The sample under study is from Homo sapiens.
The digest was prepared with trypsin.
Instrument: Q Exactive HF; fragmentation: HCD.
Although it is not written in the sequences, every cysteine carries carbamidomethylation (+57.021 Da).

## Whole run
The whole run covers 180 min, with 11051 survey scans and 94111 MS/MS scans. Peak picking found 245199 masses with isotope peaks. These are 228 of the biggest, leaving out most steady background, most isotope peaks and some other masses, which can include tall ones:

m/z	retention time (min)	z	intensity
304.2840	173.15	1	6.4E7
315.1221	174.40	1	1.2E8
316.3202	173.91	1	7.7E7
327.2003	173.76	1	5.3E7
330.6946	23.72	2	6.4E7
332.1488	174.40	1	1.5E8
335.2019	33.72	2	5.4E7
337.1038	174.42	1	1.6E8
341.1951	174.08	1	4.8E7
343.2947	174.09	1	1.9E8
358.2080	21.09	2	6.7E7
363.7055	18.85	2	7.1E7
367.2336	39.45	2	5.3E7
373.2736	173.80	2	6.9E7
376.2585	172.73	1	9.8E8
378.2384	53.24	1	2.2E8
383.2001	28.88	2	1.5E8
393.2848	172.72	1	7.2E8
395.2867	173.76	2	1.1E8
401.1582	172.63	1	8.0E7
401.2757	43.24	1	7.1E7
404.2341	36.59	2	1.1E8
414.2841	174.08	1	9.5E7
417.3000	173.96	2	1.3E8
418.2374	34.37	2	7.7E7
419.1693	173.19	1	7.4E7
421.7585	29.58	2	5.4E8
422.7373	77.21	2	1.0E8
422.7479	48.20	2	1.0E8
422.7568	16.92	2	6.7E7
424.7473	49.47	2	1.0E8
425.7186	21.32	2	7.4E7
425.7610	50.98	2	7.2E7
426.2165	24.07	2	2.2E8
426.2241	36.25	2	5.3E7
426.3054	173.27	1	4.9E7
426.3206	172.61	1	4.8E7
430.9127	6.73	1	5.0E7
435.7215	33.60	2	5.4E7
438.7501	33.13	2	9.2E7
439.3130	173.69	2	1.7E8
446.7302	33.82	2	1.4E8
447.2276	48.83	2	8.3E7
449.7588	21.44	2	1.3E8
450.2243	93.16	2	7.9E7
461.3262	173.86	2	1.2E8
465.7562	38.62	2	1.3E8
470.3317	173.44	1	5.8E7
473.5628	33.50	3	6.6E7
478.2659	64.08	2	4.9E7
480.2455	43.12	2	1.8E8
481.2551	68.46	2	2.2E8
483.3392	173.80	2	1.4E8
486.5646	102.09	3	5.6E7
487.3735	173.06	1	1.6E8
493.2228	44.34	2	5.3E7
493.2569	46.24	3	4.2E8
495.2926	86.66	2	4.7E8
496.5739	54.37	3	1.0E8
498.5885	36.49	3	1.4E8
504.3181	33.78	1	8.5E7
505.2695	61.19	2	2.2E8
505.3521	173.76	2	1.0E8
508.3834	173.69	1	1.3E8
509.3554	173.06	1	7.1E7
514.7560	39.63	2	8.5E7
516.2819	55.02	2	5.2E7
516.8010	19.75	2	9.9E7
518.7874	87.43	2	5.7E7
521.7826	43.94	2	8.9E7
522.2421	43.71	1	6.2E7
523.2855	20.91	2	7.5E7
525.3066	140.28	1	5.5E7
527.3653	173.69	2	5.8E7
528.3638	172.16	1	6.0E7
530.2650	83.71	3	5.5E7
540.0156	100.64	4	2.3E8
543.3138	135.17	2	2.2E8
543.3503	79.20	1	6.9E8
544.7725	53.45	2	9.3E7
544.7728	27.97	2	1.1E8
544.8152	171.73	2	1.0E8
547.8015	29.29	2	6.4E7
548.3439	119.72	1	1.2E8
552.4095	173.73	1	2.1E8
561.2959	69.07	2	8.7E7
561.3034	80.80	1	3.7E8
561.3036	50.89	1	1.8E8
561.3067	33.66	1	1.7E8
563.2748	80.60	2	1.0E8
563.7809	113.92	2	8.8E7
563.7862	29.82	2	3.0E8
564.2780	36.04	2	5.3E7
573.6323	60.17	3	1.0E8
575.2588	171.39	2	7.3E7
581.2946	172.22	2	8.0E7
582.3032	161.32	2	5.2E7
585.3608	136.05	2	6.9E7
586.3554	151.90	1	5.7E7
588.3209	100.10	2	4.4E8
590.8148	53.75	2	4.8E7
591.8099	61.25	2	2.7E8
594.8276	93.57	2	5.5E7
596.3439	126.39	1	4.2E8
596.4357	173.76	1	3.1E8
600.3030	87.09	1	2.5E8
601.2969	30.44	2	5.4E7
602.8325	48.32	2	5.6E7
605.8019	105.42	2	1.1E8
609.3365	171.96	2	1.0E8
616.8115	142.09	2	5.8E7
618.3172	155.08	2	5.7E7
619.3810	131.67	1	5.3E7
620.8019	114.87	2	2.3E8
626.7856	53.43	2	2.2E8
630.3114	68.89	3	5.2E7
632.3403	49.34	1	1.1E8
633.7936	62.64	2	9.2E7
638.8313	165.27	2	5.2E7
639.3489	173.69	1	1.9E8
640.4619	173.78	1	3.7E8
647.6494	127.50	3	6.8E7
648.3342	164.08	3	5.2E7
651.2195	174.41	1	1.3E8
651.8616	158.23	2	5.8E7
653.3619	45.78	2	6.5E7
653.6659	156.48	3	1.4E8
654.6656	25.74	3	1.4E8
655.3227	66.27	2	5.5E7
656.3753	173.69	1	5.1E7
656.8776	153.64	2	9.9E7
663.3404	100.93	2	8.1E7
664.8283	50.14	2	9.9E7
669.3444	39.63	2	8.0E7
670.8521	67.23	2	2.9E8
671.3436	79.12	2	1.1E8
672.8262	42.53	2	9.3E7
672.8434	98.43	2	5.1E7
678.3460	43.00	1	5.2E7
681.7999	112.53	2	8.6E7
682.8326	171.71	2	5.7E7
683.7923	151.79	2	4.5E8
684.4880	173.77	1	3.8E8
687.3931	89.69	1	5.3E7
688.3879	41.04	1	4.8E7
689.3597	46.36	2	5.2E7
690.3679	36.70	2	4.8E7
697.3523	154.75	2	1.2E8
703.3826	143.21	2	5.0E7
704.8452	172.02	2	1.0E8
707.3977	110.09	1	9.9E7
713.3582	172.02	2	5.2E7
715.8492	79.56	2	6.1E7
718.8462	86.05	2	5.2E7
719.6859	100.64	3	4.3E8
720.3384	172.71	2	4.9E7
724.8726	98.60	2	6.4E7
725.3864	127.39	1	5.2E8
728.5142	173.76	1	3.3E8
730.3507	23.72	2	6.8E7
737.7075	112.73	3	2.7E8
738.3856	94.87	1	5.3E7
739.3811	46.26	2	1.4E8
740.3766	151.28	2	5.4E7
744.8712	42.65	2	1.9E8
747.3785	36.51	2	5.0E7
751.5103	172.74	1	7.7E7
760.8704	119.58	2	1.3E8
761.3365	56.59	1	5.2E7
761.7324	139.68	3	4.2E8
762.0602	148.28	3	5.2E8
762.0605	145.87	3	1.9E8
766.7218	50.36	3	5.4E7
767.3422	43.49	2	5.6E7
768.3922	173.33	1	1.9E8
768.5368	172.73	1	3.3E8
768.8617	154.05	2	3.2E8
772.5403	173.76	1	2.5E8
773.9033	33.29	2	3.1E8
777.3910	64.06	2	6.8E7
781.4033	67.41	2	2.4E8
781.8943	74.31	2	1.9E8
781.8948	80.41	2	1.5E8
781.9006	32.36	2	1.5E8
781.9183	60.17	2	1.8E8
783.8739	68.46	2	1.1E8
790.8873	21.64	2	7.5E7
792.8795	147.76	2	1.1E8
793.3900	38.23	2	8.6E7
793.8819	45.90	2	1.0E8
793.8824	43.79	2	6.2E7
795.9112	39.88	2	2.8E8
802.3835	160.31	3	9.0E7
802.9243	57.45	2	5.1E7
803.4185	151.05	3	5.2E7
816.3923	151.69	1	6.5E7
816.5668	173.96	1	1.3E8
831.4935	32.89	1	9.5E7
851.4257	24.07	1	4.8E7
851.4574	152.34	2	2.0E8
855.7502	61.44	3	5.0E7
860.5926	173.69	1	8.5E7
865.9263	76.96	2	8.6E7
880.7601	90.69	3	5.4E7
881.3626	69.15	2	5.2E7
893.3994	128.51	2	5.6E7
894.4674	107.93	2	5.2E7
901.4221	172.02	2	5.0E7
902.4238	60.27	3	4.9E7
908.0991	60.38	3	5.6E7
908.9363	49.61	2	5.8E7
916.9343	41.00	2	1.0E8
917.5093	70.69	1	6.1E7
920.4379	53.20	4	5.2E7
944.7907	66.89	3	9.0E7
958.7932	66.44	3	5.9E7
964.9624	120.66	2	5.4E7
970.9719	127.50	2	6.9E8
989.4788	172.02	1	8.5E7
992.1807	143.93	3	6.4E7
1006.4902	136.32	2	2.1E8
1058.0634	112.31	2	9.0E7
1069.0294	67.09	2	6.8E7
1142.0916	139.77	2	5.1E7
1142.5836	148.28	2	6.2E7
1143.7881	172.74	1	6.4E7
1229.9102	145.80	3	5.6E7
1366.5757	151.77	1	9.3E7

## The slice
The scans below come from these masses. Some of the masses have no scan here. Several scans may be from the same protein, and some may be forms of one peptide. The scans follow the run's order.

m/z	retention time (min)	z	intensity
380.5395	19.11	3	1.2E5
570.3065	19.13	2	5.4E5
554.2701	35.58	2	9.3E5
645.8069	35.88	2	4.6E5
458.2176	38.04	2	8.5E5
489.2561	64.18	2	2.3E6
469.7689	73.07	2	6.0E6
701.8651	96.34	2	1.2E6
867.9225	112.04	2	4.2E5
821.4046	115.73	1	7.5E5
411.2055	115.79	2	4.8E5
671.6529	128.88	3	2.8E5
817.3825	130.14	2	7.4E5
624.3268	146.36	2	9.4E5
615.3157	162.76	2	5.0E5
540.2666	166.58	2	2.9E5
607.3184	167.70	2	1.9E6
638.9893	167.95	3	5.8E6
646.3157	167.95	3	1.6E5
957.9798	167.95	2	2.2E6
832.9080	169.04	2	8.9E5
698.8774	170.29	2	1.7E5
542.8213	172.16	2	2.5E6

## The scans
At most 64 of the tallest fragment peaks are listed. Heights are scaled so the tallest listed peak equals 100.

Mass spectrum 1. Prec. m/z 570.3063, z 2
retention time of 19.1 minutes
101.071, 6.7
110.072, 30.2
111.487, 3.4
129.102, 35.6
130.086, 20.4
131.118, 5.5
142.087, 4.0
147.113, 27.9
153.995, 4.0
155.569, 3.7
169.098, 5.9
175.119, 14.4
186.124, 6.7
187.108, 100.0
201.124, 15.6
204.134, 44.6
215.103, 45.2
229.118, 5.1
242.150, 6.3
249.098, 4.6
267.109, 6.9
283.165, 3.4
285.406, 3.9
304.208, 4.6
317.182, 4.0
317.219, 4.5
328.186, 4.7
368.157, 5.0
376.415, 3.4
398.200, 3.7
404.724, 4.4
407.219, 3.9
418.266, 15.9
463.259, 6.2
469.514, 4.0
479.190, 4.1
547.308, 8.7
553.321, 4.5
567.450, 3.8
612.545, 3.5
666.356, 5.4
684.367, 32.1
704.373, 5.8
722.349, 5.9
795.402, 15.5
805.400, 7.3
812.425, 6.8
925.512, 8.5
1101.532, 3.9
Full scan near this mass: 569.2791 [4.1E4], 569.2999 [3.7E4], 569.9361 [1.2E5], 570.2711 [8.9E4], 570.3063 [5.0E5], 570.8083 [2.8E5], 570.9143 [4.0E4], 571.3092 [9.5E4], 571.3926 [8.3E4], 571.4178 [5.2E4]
Interpreted peaks: [(147.11, "y1 +K"), (204.13, "y2 +G"), (317.22, "y3 +I"), (418.27, "y4 +T"), (547.31, "y5 +E"), (684.37, "y6 +H"), (812.43, "y7 +Q"), (925.51, "y8 +I"), (463.26, "y8++"), (215.10, "b2 +DV"), (328.19, "b3 +I"), (722.35, "b6 +QHE"), (129.10, "y1-H2O"), (130.09, "y1-NH3"), (186.12, "y2-H2O"), (666.36, "y6-H2O"), (795.40, "y7-NH3"), (398.20, "y7-NH3++"), (187.11, "a2"), (242.15, "internal IQ"), (249.10, "internal HE-H2O"), (267.11, "internal HE"), (368.16, "internal HET"), (101.07, "immonium Q"), (110.07, "immonium H")]
Sequence: DVIQHETIGK
Reliability: 99%
Protein: X-ray repair cross-complementing protein 5 (XRCC5, P13010)

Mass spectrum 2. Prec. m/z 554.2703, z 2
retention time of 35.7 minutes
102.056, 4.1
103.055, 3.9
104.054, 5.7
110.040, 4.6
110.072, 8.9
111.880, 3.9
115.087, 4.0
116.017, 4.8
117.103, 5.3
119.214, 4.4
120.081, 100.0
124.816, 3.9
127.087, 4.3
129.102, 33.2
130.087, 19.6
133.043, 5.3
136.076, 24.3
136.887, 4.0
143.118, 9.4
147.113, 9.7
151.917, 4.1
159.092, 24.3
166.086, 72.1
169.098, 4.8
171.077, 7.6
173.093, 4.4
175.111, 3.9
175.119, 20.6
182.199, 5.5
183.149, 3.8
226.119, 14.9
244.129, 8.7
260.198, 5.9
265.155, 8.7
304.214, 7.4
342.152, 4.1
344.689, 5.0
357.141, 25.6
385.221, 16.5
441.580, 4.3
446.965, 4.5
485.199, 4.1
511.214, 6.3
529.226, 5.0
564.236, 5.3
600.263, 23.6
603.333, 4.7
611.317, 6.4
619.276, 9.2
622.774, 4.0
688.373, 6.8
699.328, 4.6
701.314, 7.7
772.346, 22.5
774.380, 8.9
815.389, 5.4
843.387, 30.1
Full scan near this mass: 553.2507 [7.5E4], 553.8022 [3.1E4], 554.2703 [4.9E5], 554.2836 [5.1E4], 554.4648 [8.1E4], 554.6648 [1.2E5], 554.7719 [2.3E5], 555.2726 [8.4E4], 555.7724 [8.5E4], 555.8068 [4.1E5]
Interpreted peaks: [(166.09, "y1 +F"), (265.16, "y2 +V"), (244.13, "b2 +DK"), (600.26, "b6"), (701.31, "b7 +T"), (772.35, "b8 +A"), (843.39, "b9 +A"), (226.12, "b2-H2O"), (342.15, "b7-H2O++"), (815.39, "a9"), (173.09, "internal TA"), (357.14, "internal PSGD"), (529.23, "internal PSGDTA"), (120.08, "immonium F")]
Sequence: DKPSGDTAAVF
Reliability: 99%
Protein: X-ray repair cross-complementing protein 5 (XRCC5, P13010)

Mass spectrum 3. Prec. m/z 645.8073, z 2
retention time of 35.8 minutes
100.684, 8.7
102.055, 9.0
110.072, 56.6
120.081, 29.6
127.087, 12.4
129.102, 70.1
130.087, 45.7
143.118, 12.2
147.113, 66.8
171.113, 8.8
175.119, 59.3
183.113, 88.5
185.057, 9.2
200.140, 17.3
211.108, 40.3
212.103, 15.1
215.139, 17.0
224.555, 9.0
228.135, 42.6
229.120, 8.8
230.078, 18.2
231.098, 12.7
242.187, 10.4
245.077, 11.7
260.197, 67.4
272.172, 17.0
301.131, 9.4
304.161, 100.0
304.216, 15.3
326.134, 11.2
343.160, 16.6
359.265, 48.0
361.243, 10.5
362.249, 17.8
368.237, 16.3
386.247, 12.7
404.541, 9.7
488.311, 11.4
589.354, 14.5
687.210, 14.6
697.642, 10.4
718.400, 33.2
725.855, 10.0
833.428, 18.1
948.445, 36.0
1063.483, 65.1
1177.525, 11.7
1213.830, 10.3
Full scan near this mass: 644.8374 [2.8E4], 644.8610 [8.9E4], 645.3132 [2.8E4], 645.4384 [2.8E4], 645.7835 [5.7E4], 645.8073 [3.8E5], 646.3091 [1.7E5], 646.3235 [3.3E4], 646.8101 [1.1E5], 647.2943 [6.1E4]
Interpreted peaks: [(147.11, "y1 +K"), (260.20, "y2 +L"), (359.27, "y3 +V"), (488.31, "y4 +E"), (589.35, "y5 +T"), (718.40, "y6 +E"), (833.43, "y7 +D"), (948.45, "y8 +D"), (1063.48, "y9 +D"), (1177.53, "y10 +N"), (228.14, "b2 +LN"), (343.16, "b3 +D"), (129.10, "y1-H2O"), (130.09, "y1-NH3"), (242.19, "y2-H2O"), (211.11, "b2-NH3"), (326.13, "b3-NH3"), (200.14, "a2"), (229.12, "internal EV"), (230.08, "internal ND"), (231.10, "internal ET"), (245.08, "internal DE"), (102.06, "immonium E")]
Sequence: LNDDDETEVLK
Reliability: 99%
Protein: X-ray repair cross-complementing protein 5 (XRCC5, P13010)

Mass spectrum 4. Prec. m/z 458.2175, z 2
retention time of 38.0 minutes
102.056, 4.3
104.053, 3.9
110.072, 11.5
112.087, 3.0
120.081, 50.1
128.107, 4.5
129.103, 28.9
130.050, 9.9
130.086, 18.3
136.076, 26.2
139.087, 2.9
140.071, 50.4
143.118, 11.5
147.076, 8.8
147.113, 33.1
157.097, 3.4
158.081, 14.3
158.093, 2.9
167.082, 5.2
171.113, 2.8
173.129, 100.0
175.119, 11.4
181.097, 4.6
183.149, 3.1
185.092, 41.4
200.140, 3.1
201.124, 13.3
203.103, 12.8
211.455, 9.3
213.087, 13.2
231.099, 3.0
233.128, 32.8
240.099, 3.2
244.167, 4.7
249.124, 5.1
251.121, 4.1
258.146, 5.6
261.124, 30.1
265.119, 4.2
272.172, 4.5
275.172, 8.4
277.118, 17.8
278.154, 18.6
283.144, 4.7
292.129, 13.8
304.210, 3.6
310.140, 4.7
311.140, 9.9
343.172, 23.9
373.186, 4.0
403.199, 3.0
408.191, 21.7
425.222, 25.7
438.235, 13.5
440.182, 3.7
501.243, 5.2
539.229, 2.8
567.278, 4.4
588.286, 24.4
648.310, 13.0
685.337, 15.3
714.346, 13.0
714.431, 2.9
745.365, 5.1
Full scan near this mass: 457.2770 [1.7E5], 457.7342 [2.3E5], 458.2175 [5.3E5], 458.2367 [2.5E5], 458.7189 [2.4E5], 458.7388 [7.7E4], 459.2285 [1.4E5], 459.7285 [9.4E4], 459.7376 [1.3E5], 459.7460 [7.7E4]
Interpreted peaks: [(147.11, "y1 +K"), (278.15, "y2 +M"), (425.22, "y3 +F"), (588.29, "y4 +Y"), (685.34, "y5 +P"), (343.17, "y5++"), (231.10, "b2 +ET"), (129.10, "y1-H2O"), (130.09, "y1-NH3"), (261.12, "y2-NH3"), (408.19, "y3-NH3"), (213.09, "b2-H2O"), (310.14, "b3-H2O"), (102.06, "a1"), (203.10, "a2"), (539.23, "internal PYFM"), (104.05, "immonium M"), (120.08, "immonium F"), (136.08, "immonium Y")]
Sequence: ETPYFMK
Reliability: 99%
Protein: X-ray repair cross-complementing protein 5 (XRCC5, P13010)

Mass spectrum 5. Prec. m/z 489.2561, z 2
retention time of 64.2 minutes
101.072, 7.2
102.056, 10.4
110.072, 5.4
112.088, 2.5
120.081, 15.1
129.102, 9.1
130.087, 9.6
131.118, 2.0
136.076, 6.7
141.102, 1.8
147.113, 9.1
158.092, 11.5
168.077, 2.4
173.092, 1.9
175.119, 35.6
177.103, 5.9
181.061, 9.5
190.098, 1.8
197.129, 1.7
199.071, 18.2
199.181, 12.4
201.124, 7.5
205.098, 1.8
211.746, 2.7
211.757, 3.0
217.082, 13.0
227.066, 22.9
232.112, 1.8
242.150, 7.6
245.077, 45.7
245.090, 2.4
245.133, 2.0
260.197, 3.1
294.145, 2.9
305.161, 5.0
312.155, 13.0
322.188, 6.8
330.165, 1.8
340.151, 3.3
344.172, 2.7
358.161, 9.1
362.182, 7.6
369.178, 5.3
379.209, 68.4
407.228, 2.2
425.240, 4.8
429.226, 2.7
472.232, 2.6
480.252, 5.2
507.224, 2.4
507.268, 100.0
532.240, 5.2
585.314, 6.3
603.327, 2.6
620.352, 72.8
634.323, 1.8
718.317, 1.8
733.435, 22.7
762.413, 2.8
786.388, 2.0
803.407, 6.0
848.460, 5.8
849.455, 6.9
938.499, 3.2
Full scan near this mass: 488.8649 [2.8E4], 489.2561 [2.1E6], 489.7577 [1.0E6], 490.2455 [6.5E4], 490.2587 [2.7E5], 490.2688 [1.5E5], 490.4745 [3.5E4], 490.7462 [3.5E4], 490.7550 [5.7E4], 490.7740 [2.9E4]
Interpreted peaks: [(175.12, "y1 +R"), (322.19, "y2 +F"), (379.21, "y3 +G"), (507.27, "y4 +Q"), (620.35, "y5 +I"), (733.44, "y6 +I"), (848.46, "y7 +D"), (245.08, "b2 +ED"), (358.16, "b3 +I"), (158.09, "y1-NH3"), (305.16, "y2-NH3"), (362.18, "y3-NH3"), (603.33, "y5-NH3"), (227.07, "b2-H2O"), (340.15, "b3-H2O"), (102.06, "a1"), (217.08, "a2"), (330.17, "a3"), (480.25, "p-H2O++"), (177.10, "internal GF-CO"), (205.10, "internal GF"), (242.15, "internal IQ"), (101.07, "immonium Q"), (112.09, "immonium R-NH3"), (120.08, "immonium F")]
Sequence: EDIIQGFR
Reliability: 99%
Protein: X-ray repair cross-complementing protein 5 (XRCC5, P13010)

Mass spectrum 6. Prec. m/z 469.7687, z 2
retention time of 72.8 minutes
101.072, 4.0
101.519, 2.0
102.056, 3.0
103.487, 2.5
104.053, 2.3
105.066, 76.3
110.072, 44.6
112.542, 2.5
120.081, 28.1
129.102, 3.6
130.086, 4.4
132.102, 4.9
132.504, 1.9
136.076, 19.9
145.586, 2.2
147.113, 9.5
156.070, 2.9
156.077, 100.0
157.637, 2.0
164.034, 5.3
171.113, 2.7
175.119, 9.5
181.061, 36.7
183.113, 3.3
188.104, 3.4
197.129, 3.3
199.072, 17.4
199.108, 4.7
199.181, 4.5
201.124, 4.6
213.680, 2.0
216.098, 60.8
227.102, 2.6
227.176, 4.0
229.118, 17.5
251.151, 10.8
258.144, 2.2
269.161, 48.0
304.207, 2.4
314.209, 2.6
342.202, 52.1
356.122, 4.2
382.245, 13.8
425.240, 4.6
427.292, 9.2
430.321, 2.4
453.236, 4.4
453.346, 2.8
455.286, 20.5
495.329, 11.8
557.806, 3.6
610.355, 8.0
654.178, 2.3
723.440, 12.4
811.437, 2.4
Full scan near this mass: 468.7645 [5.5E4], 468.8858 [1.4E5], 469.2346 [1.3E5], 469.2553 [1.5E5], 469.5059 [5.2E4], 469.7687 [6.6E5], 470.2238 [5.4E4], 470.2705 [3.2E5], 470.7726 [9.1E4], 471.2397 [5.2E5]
Interpreted peaks: [(156.08, "y1 +H"), (269.16, "y2 +I"), (382.25, "y3 +I"), (495.33, "y4 +I"), (610.36, "y5 +D"), (723.44, "y6 +L"), (216.10, "b2 +SQ"), (251.15, "y2-H2O"), (199.07, "b2-NH3"), (188.10, "a2"), (199.18, "internal II-CO"), (201.12, "internal LD-CO"), (227.18, "internal II"), (229.12, "internal LD"), (342.20, "internal LDI"), (455.29, "internal LDII"), (101.07, "immonium Q"), (110.07, "immonium H")]
Sequence: SQLDIIIH
Reliability: 99%
Protein: X-ray repair cross-complementing protein 5 (XRCC5, P13010)

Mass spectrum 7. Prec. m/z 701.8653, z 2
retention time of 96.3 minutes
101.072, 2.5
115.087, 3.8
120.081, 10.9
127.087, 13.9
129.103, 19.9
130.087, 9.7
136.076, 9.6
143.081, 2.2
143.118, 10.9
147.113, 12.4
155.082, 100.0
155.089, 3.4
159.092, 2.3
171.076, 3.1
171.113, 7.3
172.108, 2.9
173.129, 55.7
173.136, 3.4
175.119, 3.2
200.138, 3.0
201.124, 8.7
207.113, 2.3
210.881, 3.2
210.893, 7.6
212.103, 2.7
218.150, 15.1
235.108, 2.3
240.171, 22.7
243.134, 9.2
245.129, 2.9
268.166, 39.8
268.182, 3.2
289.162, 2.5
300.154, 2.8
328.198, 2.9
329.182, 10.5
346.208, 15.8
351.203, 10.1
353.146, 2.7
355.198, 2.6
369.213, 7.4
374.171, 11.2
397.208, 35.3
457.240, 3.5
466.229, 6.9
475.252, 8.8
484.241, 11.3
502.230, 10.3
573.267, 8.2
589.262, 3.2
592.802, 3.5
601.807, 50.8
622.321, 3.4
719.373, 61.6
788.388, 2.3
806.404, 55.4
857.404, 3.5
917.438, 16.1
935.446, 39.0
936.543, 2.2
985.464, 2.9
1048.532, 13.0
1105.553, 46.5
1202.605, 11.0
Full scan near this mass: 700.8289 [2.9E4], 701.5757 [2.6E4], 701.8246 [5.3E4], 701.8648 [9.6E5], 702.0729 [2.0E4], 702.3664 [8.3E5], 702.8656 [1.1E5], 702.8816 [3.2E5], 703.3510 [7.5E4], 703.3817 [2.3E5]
Interpreted peaks: [(147.11, "y1 +K"), (218.15, "y2 +A"), (346.21, "y3 +Q"), (475.25, "y4 +E"), (622.32, "y5 +F"), (719.37, "y6 +P"), (806.40, "y7 +S"), (935.45, "y8 +E"), (1048.53, "y9 +I"), (1105.55, "y10 +G"), (1202.61, "y11 +P"), (601.81, "y11++"), (201.12, "b2 +SI"), (355.20, "b4 +PG"), (129.10, "y1-H2O"), (130.09, "y1-NH3"), (200.14, "y2-H2O"), (328.20, "y3-H2O"), (329.18, "y3-NH3"), (457.24, "y4-H2O"), (788.39, "y7-H2O"), (917.44, "y8-H2O"), (592.80, "y11-H2O++"), (173.13, "a2"), (127.09, "internal PG-CO"), (143.12, "internal GI-CO"), (155.08, "internal PG"), (171.11, "internal GI"), (243.13, "internal IE"), (245.13, "internal PF"), (268.17, "internal IPG"), (300.15, "internal GIE"), (374.17, "internal PFE"), (397.21, "internal PGIE"), (484.24, "internal PGIES"), (502.23, "internal PFEQ"), (573.27, "internal PFEQA"), (101.07, "immonium Q"), (120.08, "immonium F")]
Sequence: SIPGIESPFEQAK
Reliability: 99%
Protein: X-ray repair cross-complementing protein 5 (XRCC5, P13010)

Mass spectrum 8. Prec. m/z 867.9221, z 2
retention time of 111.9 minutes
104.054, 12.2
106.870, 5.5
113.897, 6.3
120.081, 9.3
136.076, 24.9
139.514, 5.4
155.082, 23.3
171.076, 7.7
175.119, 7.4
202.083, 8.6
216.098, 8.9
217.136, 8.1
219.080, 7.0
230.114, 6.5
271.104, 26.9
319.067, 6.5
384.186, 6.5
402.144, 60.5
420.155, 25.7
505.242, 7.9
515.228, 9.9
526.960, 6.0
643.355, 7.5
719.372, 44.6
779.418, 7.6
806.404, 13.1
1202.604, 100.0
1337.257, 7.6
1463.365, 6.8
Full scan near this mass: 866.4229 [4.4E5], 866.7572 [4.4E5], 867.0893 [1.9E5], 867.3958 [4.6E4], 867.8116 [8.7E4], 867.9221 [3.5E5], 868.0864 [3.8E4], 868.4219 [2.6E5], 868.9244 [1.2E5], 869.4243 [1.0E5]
Relative to scan 7, the neutral mass is about 332.11 Da heavier. Recurring here: that scan's y6, y7 and y11.
Interpreted peaks: [(719.37, "y6"), (806.40, "y7 +S"), (1202.60, "y11"), (219.08, "b2 +MS"), (420.16, "b4 +NS"), (402.14, "b4-H2O"), (515.23, "b5-H2O"), (155.08, "internal PG"), (202.08, "internal SN"), (104.05, "immonium M"), (120.08, "immonium F")]
Sequence: MSNSIPGIESPFEQAK
Reliability: 90%
Protein: X-ray repair cross-complementing protein 5 (XRCC5, P13010)

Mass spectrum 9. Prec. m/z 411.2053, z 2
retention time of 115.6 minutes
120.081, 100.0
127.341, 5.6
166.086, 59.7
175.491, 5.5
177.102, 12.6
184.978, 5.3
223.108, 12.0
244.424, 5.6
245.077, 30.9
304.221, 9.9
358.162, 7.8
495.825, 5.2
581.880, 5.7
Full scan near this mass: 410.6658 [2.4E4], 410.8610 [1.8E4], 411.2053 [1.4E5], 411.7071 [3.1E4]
Compared with scan 5, this peptide measures about 156.10 Da lighter. Recurring here: scan 5's b2 and b3. Shifted by that mass: scan 5's y2 to 166.09 (y1 here), y3 to 223.11 (y2 here).
Interpreted peaks: [(166.09, "y1 +F"), (223.11, "y2 +G"), (245.08, "b2 +ED"), (358.16, "b3 +I"), (120.08, "immonium F")]
Sequence: EDIIQGF
Reliability: 95%
Protein: X-ray repair cross-complementing protein 5 (XRCC5, P13010)

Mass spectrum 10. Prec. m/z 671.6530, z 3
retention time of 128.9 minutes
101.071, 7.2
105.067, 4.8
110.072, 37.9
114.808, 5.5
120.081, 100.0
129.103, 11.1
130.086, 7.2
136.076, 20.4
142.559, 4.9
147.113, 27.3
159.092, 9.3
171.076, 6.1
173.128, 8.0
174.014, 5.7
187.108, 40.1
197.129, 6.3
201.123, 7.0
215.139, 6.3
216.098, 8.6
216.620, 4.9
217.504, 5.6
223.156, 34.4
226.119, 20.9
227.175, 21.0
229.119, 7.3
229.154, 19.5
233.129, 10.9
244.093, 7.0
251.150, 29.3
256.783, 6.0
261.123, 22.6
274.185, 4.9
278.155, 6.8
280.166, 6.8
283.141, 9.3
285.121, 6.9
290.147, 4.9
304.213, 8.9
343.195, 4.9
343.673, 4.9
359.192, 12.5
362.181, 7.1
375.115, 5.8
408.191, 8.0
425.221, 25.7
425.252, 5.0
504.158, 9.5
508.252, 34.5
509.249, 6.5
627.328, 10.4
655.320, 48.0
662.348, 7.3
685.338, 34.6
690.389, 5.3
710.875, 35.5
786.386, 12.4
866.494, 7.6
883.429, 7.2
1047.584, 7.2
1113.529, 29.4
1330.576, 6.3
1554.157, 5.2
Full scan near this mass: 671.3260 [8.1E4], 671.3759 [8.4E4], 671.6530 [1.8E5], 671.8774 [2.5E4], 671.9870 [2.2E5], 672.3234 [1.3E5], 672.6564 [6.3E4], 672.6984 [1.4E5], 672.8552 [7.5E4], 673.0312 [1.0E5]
Against scan 4, this peptide measures about 1097.52 Da heavier. Shared peaks include scan 4's y1, y2, y3 and y5.
Interpreted peaks: [(147.11, "y1 +K"), (278.16, "y2 +M"), (425.22, "y3 +F"), (685.34, "y5 +PY"), (786.39, "y6 +T"), (251.15, "b2 +HI"), (508.25, "b4 +EQ"), (655.32, "b5 +F"), (883.43, "b7 +LD"), (129.10, "y1-H2O"), (130.09, "y1-NH3"), (261.12, "y2-NH3"), (408.19, "y3-NH3"), (362.18, "b3-H2O"), (223.16, "a2"), (627.33, "a5"), (201.12, "internal LD-CO"), (216.10, "internal TN"), (229.12, "internal LD"), (244.09, "internal NE"), (101.07, "immonium Q"), (110.07, "immonium H"), (120.08, "immonium F"), (136.08, "immonium Y")]
Sequence: HIEQFLDTNETPYFMK
Reliability: 99%
Protein: X-ray repair cross-complementing protein 5 (XRCC5, P13010)

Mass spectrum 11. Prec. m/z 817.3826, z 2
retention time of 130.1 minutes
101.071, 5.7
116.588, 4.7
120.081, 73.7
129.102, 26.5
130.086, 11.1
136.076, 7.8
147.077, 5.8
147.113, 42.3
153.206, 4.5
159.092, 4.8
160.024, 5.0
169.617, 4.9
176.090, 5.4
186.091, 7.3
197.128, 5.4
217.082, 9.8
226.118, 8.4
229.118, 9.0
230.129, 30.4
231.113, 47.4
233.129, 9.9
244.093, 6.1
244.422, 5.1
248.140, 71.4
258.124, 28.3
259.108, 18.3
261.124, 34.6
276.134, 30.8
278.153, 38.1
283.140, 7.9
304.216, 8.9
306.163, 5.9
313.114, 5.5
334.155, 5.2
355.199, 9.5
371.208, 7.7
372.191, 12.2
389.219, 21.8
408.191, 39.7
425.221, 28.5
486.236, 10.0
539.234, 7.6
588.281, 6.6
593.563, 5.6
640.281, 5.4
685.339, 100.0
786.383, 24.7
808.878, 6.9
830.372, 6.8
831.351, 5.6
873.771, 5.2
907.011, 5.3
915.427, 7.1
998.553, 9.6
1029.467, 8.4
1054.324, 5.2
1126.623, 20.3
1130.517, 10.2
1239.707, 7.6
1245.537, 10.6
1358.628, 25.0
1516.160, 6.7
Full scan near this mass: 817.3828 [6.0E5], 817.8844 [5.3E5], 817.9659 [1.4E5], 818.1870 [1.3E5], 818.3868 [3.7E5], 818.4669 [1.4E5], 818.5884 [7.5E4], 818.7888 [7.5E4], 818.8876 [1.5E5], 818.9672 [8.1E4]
Against scan 10, this peptide measures about 379.19 Da lighter. Recurring here: scan 10's y1, y2, y3, y5 and y6. Shifted by that mass: scan 10's b5 to 276.13 (b2 here).
Interpreted peaks: [(147.11, "y1 +K"), (278.15, "y2 +M"), (425.22, "y3 +F"), (588.28, "y4 +Y"), (685.34, "y5 +P"), (786.38, "y6 +T"), (915.43, "y7 +E"), (1029.47, "y8 +N"), (1130.52, "y9 +T"), (1245.54, "y10 +D"), (1358.63, "y11 +L"), (276.13, "b2 +QF"), (389.22, "b3 +L"), (129.10, "y1-H2O"), (130.09, "y1-NH3"), (261.12, "y2-NH3"), (408.19, "y3-NH3"), (258.12, "b2-H2O"), (259.11, "b2-NH3"), (371.21, "b3-H2O"), (372.19, "b3-NH3"), (486.24, "b4-H2O"), (830.37, "b7-H2O"), (831.35, "b7-NH3"), (101.07, "a1"), (248.14, "a2"), (217.08, "internal DT"), (229.12, "internal LD"), (244.09, "internal NE"), (539.23, "internal PYFM"), (120.08, "immonium F"), (136.08, "immonium Y")]
Sequence: QFLDTNETPYFMK
Reliability: 99%
Protein: X-ray repair cross-complementing protein 5 (XRCC5, P13010)

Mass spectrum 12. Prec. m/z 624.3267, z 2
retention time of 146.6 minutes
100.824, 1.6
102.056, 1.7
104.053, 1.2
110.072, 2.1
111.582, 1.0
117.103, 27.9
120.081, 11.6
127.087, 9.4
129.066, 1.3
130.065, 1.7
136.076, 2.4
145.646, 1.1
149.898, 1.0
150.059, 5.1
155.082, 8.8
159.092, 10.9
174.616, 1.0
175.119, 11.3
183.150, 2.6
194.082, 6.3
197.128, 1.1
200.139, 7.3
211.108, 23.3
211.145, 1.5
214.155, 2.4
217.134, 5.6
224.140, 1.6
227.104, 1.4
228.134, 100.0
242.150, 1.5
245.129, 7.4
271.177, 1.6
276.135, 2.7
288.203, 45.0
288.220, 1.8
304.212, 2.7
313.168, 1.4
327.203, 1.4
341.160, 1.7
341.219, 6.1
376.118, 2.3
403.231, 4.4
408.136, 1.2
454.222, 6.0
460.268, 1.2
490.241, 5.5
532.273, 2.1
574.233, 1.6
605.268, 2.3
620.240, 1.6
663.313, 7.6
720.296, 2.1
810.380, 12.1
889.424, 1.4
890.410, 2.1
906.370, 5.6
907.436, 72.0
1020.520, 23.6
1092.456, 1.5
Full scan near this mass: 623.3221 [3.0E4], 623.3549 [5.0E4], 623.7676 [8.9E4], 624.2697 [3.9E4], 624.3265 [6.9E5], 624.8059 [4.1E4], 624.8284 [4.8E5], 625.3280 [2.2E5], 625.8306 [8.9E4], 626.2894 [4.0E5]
Interpreted peaks: [(175.12, "y1 +R"), (288.20, "y2 +L"), (403.23, "y3 +D"), (532.27, "y4 +E"), (663.31, "y5 +M"), (810.38, "y6 +F"), (907.44, "y7 +P"), (454.22, "y7++"), (1020.52, "y8 +L"), (228.13, "b2 +VQ"), (341.22, "b3 +L"), (271.18, "y2-NH3"), (889.42, "y7-H2O"), (890.41, "y7-NH3"), (211.11, "b2-NH3"), (200.14, "a2"), (183.15, "internal LP-CO"), (211.15, "internal LP"), (214.16, "internal QL-CO"), (217.13, "internal PF-CO"), (242.15, "internal QL"), (245.13, "internal PF"), (376.12, "internal MED"), (620.24, "internal PFMED"), (102.06, "immonium E"), (104.05, "immonium M"), (120.08, "immonium F")]
Sequence: VQLPFMEDLR
Reliability: 99%
Protein: X-ray repair cross-complementing protein 5 (XRCC5, P13010)

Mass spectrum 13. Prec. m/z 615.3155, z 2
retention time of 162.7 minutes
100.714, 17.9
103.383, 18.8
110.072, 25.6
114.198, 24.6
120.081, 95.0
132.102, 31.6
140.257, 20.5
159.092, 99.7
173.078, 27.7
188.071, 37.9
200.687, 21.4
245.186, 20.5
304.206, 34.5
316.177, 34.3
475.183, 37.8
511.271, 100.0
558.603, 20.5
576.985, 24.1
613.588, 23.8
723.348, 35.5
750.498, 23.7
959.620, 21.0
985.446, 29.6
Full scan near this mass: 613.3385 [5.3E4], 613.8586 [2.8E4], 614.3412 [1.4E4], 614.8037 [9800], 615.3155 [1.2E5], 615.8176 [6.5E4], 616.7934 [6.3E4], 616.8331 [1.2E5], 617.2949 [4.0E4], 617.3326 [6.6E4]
Interpreted peaks: [(132.10, "y1 +L"), (245.19, "y2 +L"), (511.27, "b4"), (723.35, "b6 +PD"), (985.45, "b8 +FD"), (475.18, "internal PDFD"), (110.07, "immonium H"), (120.08, "immonium F")]
Sequence: HLM[Oxidation]LPDFDLL
Reliability: 80%
Protein: X-ray repair cross-complementing protein 5 (XRCC5, P13010), if the peptide is right

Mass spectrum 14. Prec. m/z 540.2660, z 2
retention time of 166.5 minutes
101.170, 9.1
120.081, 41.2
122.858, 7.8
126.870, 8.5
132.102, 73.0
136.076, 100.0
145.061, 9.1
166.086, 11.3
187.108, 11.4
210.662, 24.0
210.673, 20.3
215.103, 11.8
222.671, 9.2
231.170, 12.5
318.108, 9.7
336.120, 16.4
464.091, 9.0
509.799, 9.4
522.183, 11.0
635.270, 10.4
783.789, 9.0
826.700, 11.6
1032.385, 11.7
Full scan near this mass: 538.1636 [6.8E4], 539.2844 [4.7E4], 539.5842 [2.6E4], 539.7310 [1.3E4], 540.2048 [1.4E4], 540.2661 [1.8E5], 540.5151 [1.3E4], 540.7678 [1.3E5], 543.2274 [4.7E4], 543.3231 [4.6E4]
Interpreted peaks: [(132.10, "y1 +L"), (231.17, "y2 +V"), (336.12, "b3 +DGY"), (522.18, "b5 +AD"), (635.27, "b6 +I"), (318.11, "b3-H2O"), (145.06, "a2"), (187.11, "internal VD-CO"), (215.10, "internal VD"), (136.08, "immonium Y")]
Sequence: DGYADIVDVL
Reliability: 99%
Protein: Acyl-coenzyme A thioesterase 1 (ACOT1, Q86TX2) (or a close relative)

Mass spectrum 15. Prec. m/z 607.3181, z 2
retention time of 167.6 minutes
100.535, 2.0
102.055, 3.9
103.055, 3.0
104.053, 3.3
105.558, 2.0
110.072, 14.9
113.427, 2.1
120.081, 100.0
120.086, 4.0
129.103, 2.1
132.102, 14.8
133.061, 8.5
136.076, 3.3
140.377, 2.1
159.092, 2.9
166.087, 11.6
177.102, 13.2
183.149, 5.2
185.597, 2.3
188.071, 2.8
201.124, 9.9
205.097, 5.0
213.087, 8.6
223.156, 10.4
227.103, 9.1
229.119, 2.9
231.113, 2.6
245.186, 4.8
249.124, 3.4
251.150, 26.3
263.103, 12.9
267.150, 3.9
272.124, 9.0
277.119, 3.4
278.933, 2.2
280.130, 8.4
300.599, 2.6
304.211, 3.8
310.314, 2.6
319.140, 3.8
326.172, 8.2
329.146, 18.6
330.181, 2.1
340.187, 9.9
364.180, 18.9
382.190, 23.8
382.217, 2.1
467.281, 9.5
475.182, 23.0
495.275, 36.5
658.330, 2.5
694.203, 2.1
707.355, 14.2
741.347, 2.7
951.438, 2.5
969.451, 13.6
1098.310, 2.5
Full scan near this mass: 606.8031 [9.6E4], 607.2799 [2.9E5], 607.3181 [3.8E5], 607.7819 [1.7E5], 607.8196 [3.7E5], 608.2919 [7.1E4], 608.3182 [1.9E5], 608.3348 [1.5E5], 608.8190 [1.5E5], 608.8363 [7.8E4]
Interpreted peaks: [(132.10, "y1 +L"), (245.19, "y2 +L"), (251.15, "b2 +HL"), (382.19, "b3 +M"), (495.28, "b4 +L"), (707.36, "b6 +PD"), (969.45, "b8 +FD"), (364.18, "b3-H2O"), (951.44, "b8-H2O"), (223.16, "a2"), (467.28, "a4"), (201.12, "internal DL-CO"), (213.09, "internal PD"), (229.12, "internal DL"), (263.10, "internal DF"), (326.17, "internal LPD"), (475.18, "internal PDFD"), (104.05, "immonium M"), (110.07, "immonium H"), (120.08, "immonium F")]
Sequence: HLMLPDFDLL
Reliability: 99%
Protein: X-ray repair cross-complementing protein 5 (XRCC5, P13010)

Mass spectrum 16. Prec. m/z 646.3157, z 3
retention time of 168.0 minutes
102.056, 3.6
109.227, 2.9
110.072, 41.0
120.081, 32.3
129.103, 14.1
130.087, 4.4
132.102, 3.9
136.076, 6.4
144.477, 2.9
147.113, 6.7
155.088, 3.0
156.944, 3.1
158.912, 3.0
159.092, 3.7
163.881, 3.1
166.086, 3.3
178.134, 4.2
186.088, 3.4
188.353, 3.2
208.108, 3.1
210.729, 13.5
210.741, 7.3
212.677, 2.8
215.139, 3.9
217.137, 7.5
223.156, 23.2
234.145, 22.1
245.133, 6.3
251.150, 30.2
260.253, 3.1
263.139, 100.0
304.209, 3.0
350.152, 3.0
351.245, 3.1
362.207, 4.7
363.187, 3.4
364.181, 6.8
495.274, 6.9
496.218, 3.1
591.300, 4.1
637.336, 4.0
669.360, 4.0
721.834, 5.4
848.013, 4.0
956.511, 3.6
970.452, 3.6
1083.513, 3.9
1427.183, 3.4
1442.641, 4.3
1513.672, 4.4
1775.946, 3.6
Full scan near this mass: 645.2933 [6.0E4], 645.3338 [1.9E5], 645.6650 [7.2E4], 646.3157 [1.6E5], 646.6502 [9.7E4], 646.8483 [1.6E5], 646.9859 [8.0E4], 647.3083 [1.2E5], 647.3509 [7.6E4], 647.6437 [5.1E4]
Interpreted peaks: [(147.11, "y1 +K"), (234.15, "y2 +S"), (363.19, "y3 +E"), (591.30, "y5 +DI"), (1083.51, "y9"), (1442.64, "y12 +PDF"), (721.83, "y12++"), (251.15, "b2 +HL"), (495.27, "b4 +ML"), (496.22, "b8++"), (129.10, "y1-H2O"), (130.09, "y1-NH3"), (364.18, "b3-H2O"), (223.16, "a2"), (217.14, "internal LM-CO"), (245.13, "internal LM"), (102.06, "immonium E"), (110.07, "immonium H"), (120.08, "immonium F")]
Sequence: HLMLPDFDLLEDIESK plus a sodium ion in place of a proton (+21.982 Da), site not determined
Reliability: 90%
Protein: X-ray repair cross-complementing protein 5 (XRCC5, P13010)

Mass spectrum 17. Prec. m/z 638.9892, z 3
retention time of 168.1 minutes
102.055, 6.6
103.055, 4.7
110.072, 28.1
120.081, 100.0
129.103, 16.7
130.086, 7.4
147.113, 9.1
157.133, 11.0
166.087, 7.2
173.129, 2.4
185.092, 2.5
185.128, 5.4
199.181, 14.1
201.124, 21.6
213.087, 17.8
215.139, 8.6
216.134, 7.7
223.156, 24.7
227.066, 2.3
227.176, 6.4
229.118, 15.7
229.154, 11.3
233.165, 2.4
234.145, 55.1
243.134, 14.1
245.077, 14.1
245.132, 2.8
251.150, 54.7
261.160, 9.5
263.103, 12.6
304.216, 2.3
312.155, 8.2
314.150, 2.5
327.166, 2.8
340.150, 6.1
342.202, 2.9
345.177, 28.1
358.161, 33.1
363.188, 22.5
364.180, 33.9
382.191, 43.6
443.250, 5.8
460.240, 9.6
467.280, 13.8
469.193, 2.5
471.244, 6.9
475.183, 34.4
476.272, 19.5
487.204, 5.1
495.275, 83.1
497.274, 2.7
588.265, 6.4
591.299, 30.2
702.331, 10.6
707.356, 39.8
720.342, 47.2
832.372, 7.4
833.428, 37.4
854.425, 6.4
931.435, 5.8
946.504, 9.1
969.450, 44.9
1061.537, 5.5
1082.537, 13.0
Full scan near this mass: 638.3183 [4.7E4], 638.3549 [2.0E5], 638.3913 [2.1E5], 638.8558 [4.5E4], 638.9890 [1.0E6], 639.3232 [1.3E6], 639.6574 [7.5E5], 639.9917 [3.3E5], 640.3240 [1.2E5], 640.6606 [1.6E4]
Relative to scan 16, the neutral mass is about 21.98 Da lighter. Recurring here: scan 16's b2, b4, y1, y2, y3 and y5. Moved by the same mass: that scan's y9 to 1061.54.
Interpreted peaks: [(147.11, "y1 +K"), (234.15, "y2 +S"), (363.19, "y3 +E"), (476.27, "y4 +I"), (591.30, "y5 +D"), (720.34, "y6 +E"), (833.43, "y7 +L"), (946.50, "y8 +L"), (1061.54, "y9 +D"), (251.15, "b2 +HL"), (382.19, "b3 +M"), (495.28, "b4 +L"), (707.36, "b6 +PD"), (854.43, "b7 +F"), (969.45, "b8 +D"), (1082.54, "b9 +L"), (129.10, "y1-H2O"), (130.09, "y1-NH3"), (216.13, "y2-H2O"), (345.18, "y3-H2O"), (702.33, "y6-H2O"), (364.18, "b3-H2O"), (223.16, "a2"), (467.28, "a4"), (185.09, "internal PD-CO"), (199.18, "internal LL-CO"), (201.12, "internal DL-CO"), (213.09, "internal PD"), (215.14, "internal LE-CO"), (227.07, "internal ED-H2O"), (227.18, "internal LL"), (229.12, "internal DL"), (243.13, "internal LE"), (245.08, "internal ED"), (245.13, "internal LM"), (263.10, "internal DF"), (340.15, "internal LED-H2O"), (342.20, "internal DLL"), (358.16, "internal LED"), (471.24, "internal DLLE"), (475.18, "internal PDFD"), (487.20, "internal EDIE"), (588.27, "internal PDFDL"), (102.06, "immonium E"), (110.07, "immonium H"), (120.08, "immonium F")]
Sequence: HLMLPDFDLLEDIESK
Reliability: 99%
Protein: X-ray repair cross-complementing protein 5 (XRCC5, P13010)

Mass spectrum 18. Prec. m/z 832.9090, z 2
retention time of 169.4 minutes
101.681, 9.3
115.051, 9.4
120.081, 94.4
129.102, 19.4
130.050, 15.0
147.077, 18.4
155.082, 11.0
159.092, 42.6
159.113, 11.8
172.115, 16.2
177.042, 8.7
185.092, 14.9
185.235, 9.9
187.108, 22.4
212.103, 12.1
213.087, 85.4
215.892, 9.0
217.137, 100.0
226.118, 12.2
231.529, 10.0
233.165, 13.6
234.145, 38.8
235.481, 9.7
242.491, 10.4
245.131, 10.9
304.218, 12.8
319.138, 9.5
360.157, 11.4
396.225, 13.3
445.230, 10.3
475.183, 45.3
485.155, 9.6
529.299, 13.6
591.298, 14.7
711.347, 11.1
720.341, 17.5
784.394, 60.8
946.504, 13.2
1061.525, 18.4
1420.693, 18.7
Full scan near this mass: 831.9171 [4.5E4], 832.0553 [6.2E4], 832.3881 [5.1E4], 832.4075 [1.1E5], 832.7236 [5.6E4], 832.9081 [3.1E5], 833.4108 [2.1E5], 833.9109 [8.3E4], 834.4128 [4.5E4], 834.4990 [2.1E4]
Relative to scan 17, this peptide measures about 250.14 Da lighter. Shared peaks include that scan's y2, y5, y6, y8 and y9. Shifted by that mass: scan 17's b4 to 245.13 (b2 here).
Interpreted peaks: [(234.15, "y2 +SK"), (591.30, "y5 +DIE"), (720.34, "y6 +E"), (946.50, "y8 +LL"), (1061.53, "y9 +D"), (1420.69, "y12 +PDF"), (245.13, "b2 +ML"), (129.10, "y1-H2O"), (217.14, "a2"), (360.16, "internal PDF"), (475.18, "internal PDFD"), (120.08, "immonium F")]
Sequence: MLPDFDLLEDIESK
Reliability: 90%
Protein: X-ray repair cross-complementing protein 5 (XRCC5, P13010)

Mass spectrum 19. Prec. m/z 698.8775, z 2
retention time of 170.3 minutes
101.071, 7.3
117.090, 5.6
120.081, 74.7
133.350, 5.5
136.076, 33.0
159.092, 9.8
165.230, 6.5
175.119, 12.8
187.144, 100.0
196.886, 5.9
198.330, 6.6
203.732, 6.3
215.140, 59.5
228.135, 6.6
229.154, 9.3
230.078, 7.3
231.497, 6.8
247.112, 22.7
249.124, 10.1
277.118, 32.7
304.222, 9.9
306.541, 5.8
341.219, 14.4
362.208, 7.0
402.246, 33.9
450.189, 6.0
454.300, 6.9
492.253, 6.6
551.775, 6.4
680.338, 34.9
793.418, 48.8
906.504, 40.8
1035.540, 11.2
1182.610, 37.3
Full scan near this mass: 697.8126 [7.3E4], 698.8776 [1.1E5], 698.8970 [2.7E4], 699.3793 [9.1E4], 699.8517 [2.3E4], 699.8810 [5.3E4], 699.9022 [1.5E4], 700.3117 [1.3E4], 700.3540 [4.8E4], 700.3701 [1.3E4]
Interpreted peaks: [(175.12, "y1 +R"), (402.25, "y3 +NL"), (680.34, "y5 +YD"), (793.42, "y6 +I"), (906.50, "y7 +I"), (1035.54, "y8 +E"), (1182.61, "y9 +F"), (215.14, "b2 +TL"), (362.21, "b3 +F"), (187.14, "a2"), (228.14, "internal NL"), (230.08, "internal DN"), (249.12, "internal FE-CO"), (277.12, "internal FE"), (120.08, "immonium F"), (136.08, "immonium Y")]
Sequence: TLFEIIYDNLR
Reliability: 99%
Protein: Armadillo repeat-containing X-linked protein 2 (ARMCX2, Q7L311)

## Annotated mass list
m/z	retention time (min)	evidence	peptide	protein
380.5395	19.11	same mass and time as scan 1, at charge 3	DVIQHETIGK	XRCC5
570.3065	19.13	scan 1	DVIQHETIGK	XRCC5
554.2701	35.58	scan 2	DKPSGDTAAVF	XRCC5
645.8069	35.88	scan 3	LNDDDETEVLK	XRCC5
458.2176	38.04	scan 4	ETPYFMK	XRCC5
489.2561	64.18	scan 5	EDIIQGFR	XRCC5
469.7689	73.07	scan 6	SQLDIIIH	XRCC5
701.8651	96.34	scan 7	SIPGIESPFEQAK	XRCC5
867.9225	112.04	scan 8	MSNSIPGIESPFEQAK	XRCC5
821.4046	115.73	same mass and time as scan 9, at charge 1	EDIIQGF	XRCC5
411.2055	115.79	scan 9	EDIIQGF	XRCC5
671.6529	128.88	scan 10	HIEQFLDTNETPYFMK	XRCC5
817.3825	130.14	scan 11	QFLDTNETPYFMK	XRCC5
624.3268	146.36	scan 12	VQLPFMEDLR	XRCC5
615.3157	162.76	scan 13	HLM[Oxidation]LPDFDLL (uncertain)	XRCC5, if the peptide is right
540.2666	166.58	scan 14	DGYADIVDVL	ACOT1 (or a close relative)
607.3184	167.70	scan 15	HLMLPDFDLL	XRCC5
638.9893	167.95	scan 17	HLMLPDFDLLEDIESK	XRCC5
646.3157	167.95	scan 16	HLMLPDFDLLEDIESK with a sodium ion in place of a proton (+21.982 Da); the site is not settled	XRCC5
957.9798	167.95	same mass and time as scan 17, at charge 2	HLMLPDFDLLEDIESK	XRCC5
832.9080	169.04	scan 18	MLPDFDLLEDIESK	XRCC5
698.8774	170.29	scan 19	TLFEIIYDNLR	ARMCX2
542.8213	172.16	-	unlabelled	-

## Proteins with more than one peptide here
- Scans 1, 2, 3, 4, 5, 6, 7, 8, 9, 10, 11, 12, 15, 16, 17 and 18: 15 peptides of X-ray repair cross-complementing protein 5 (XRCC5, P13010). These scans cover residues 20-35, 82-97, 116-125, 145-152, 297-315, 422-431, 619-634 and 709-719 of its 732 residues. Scan 13 may belong here too.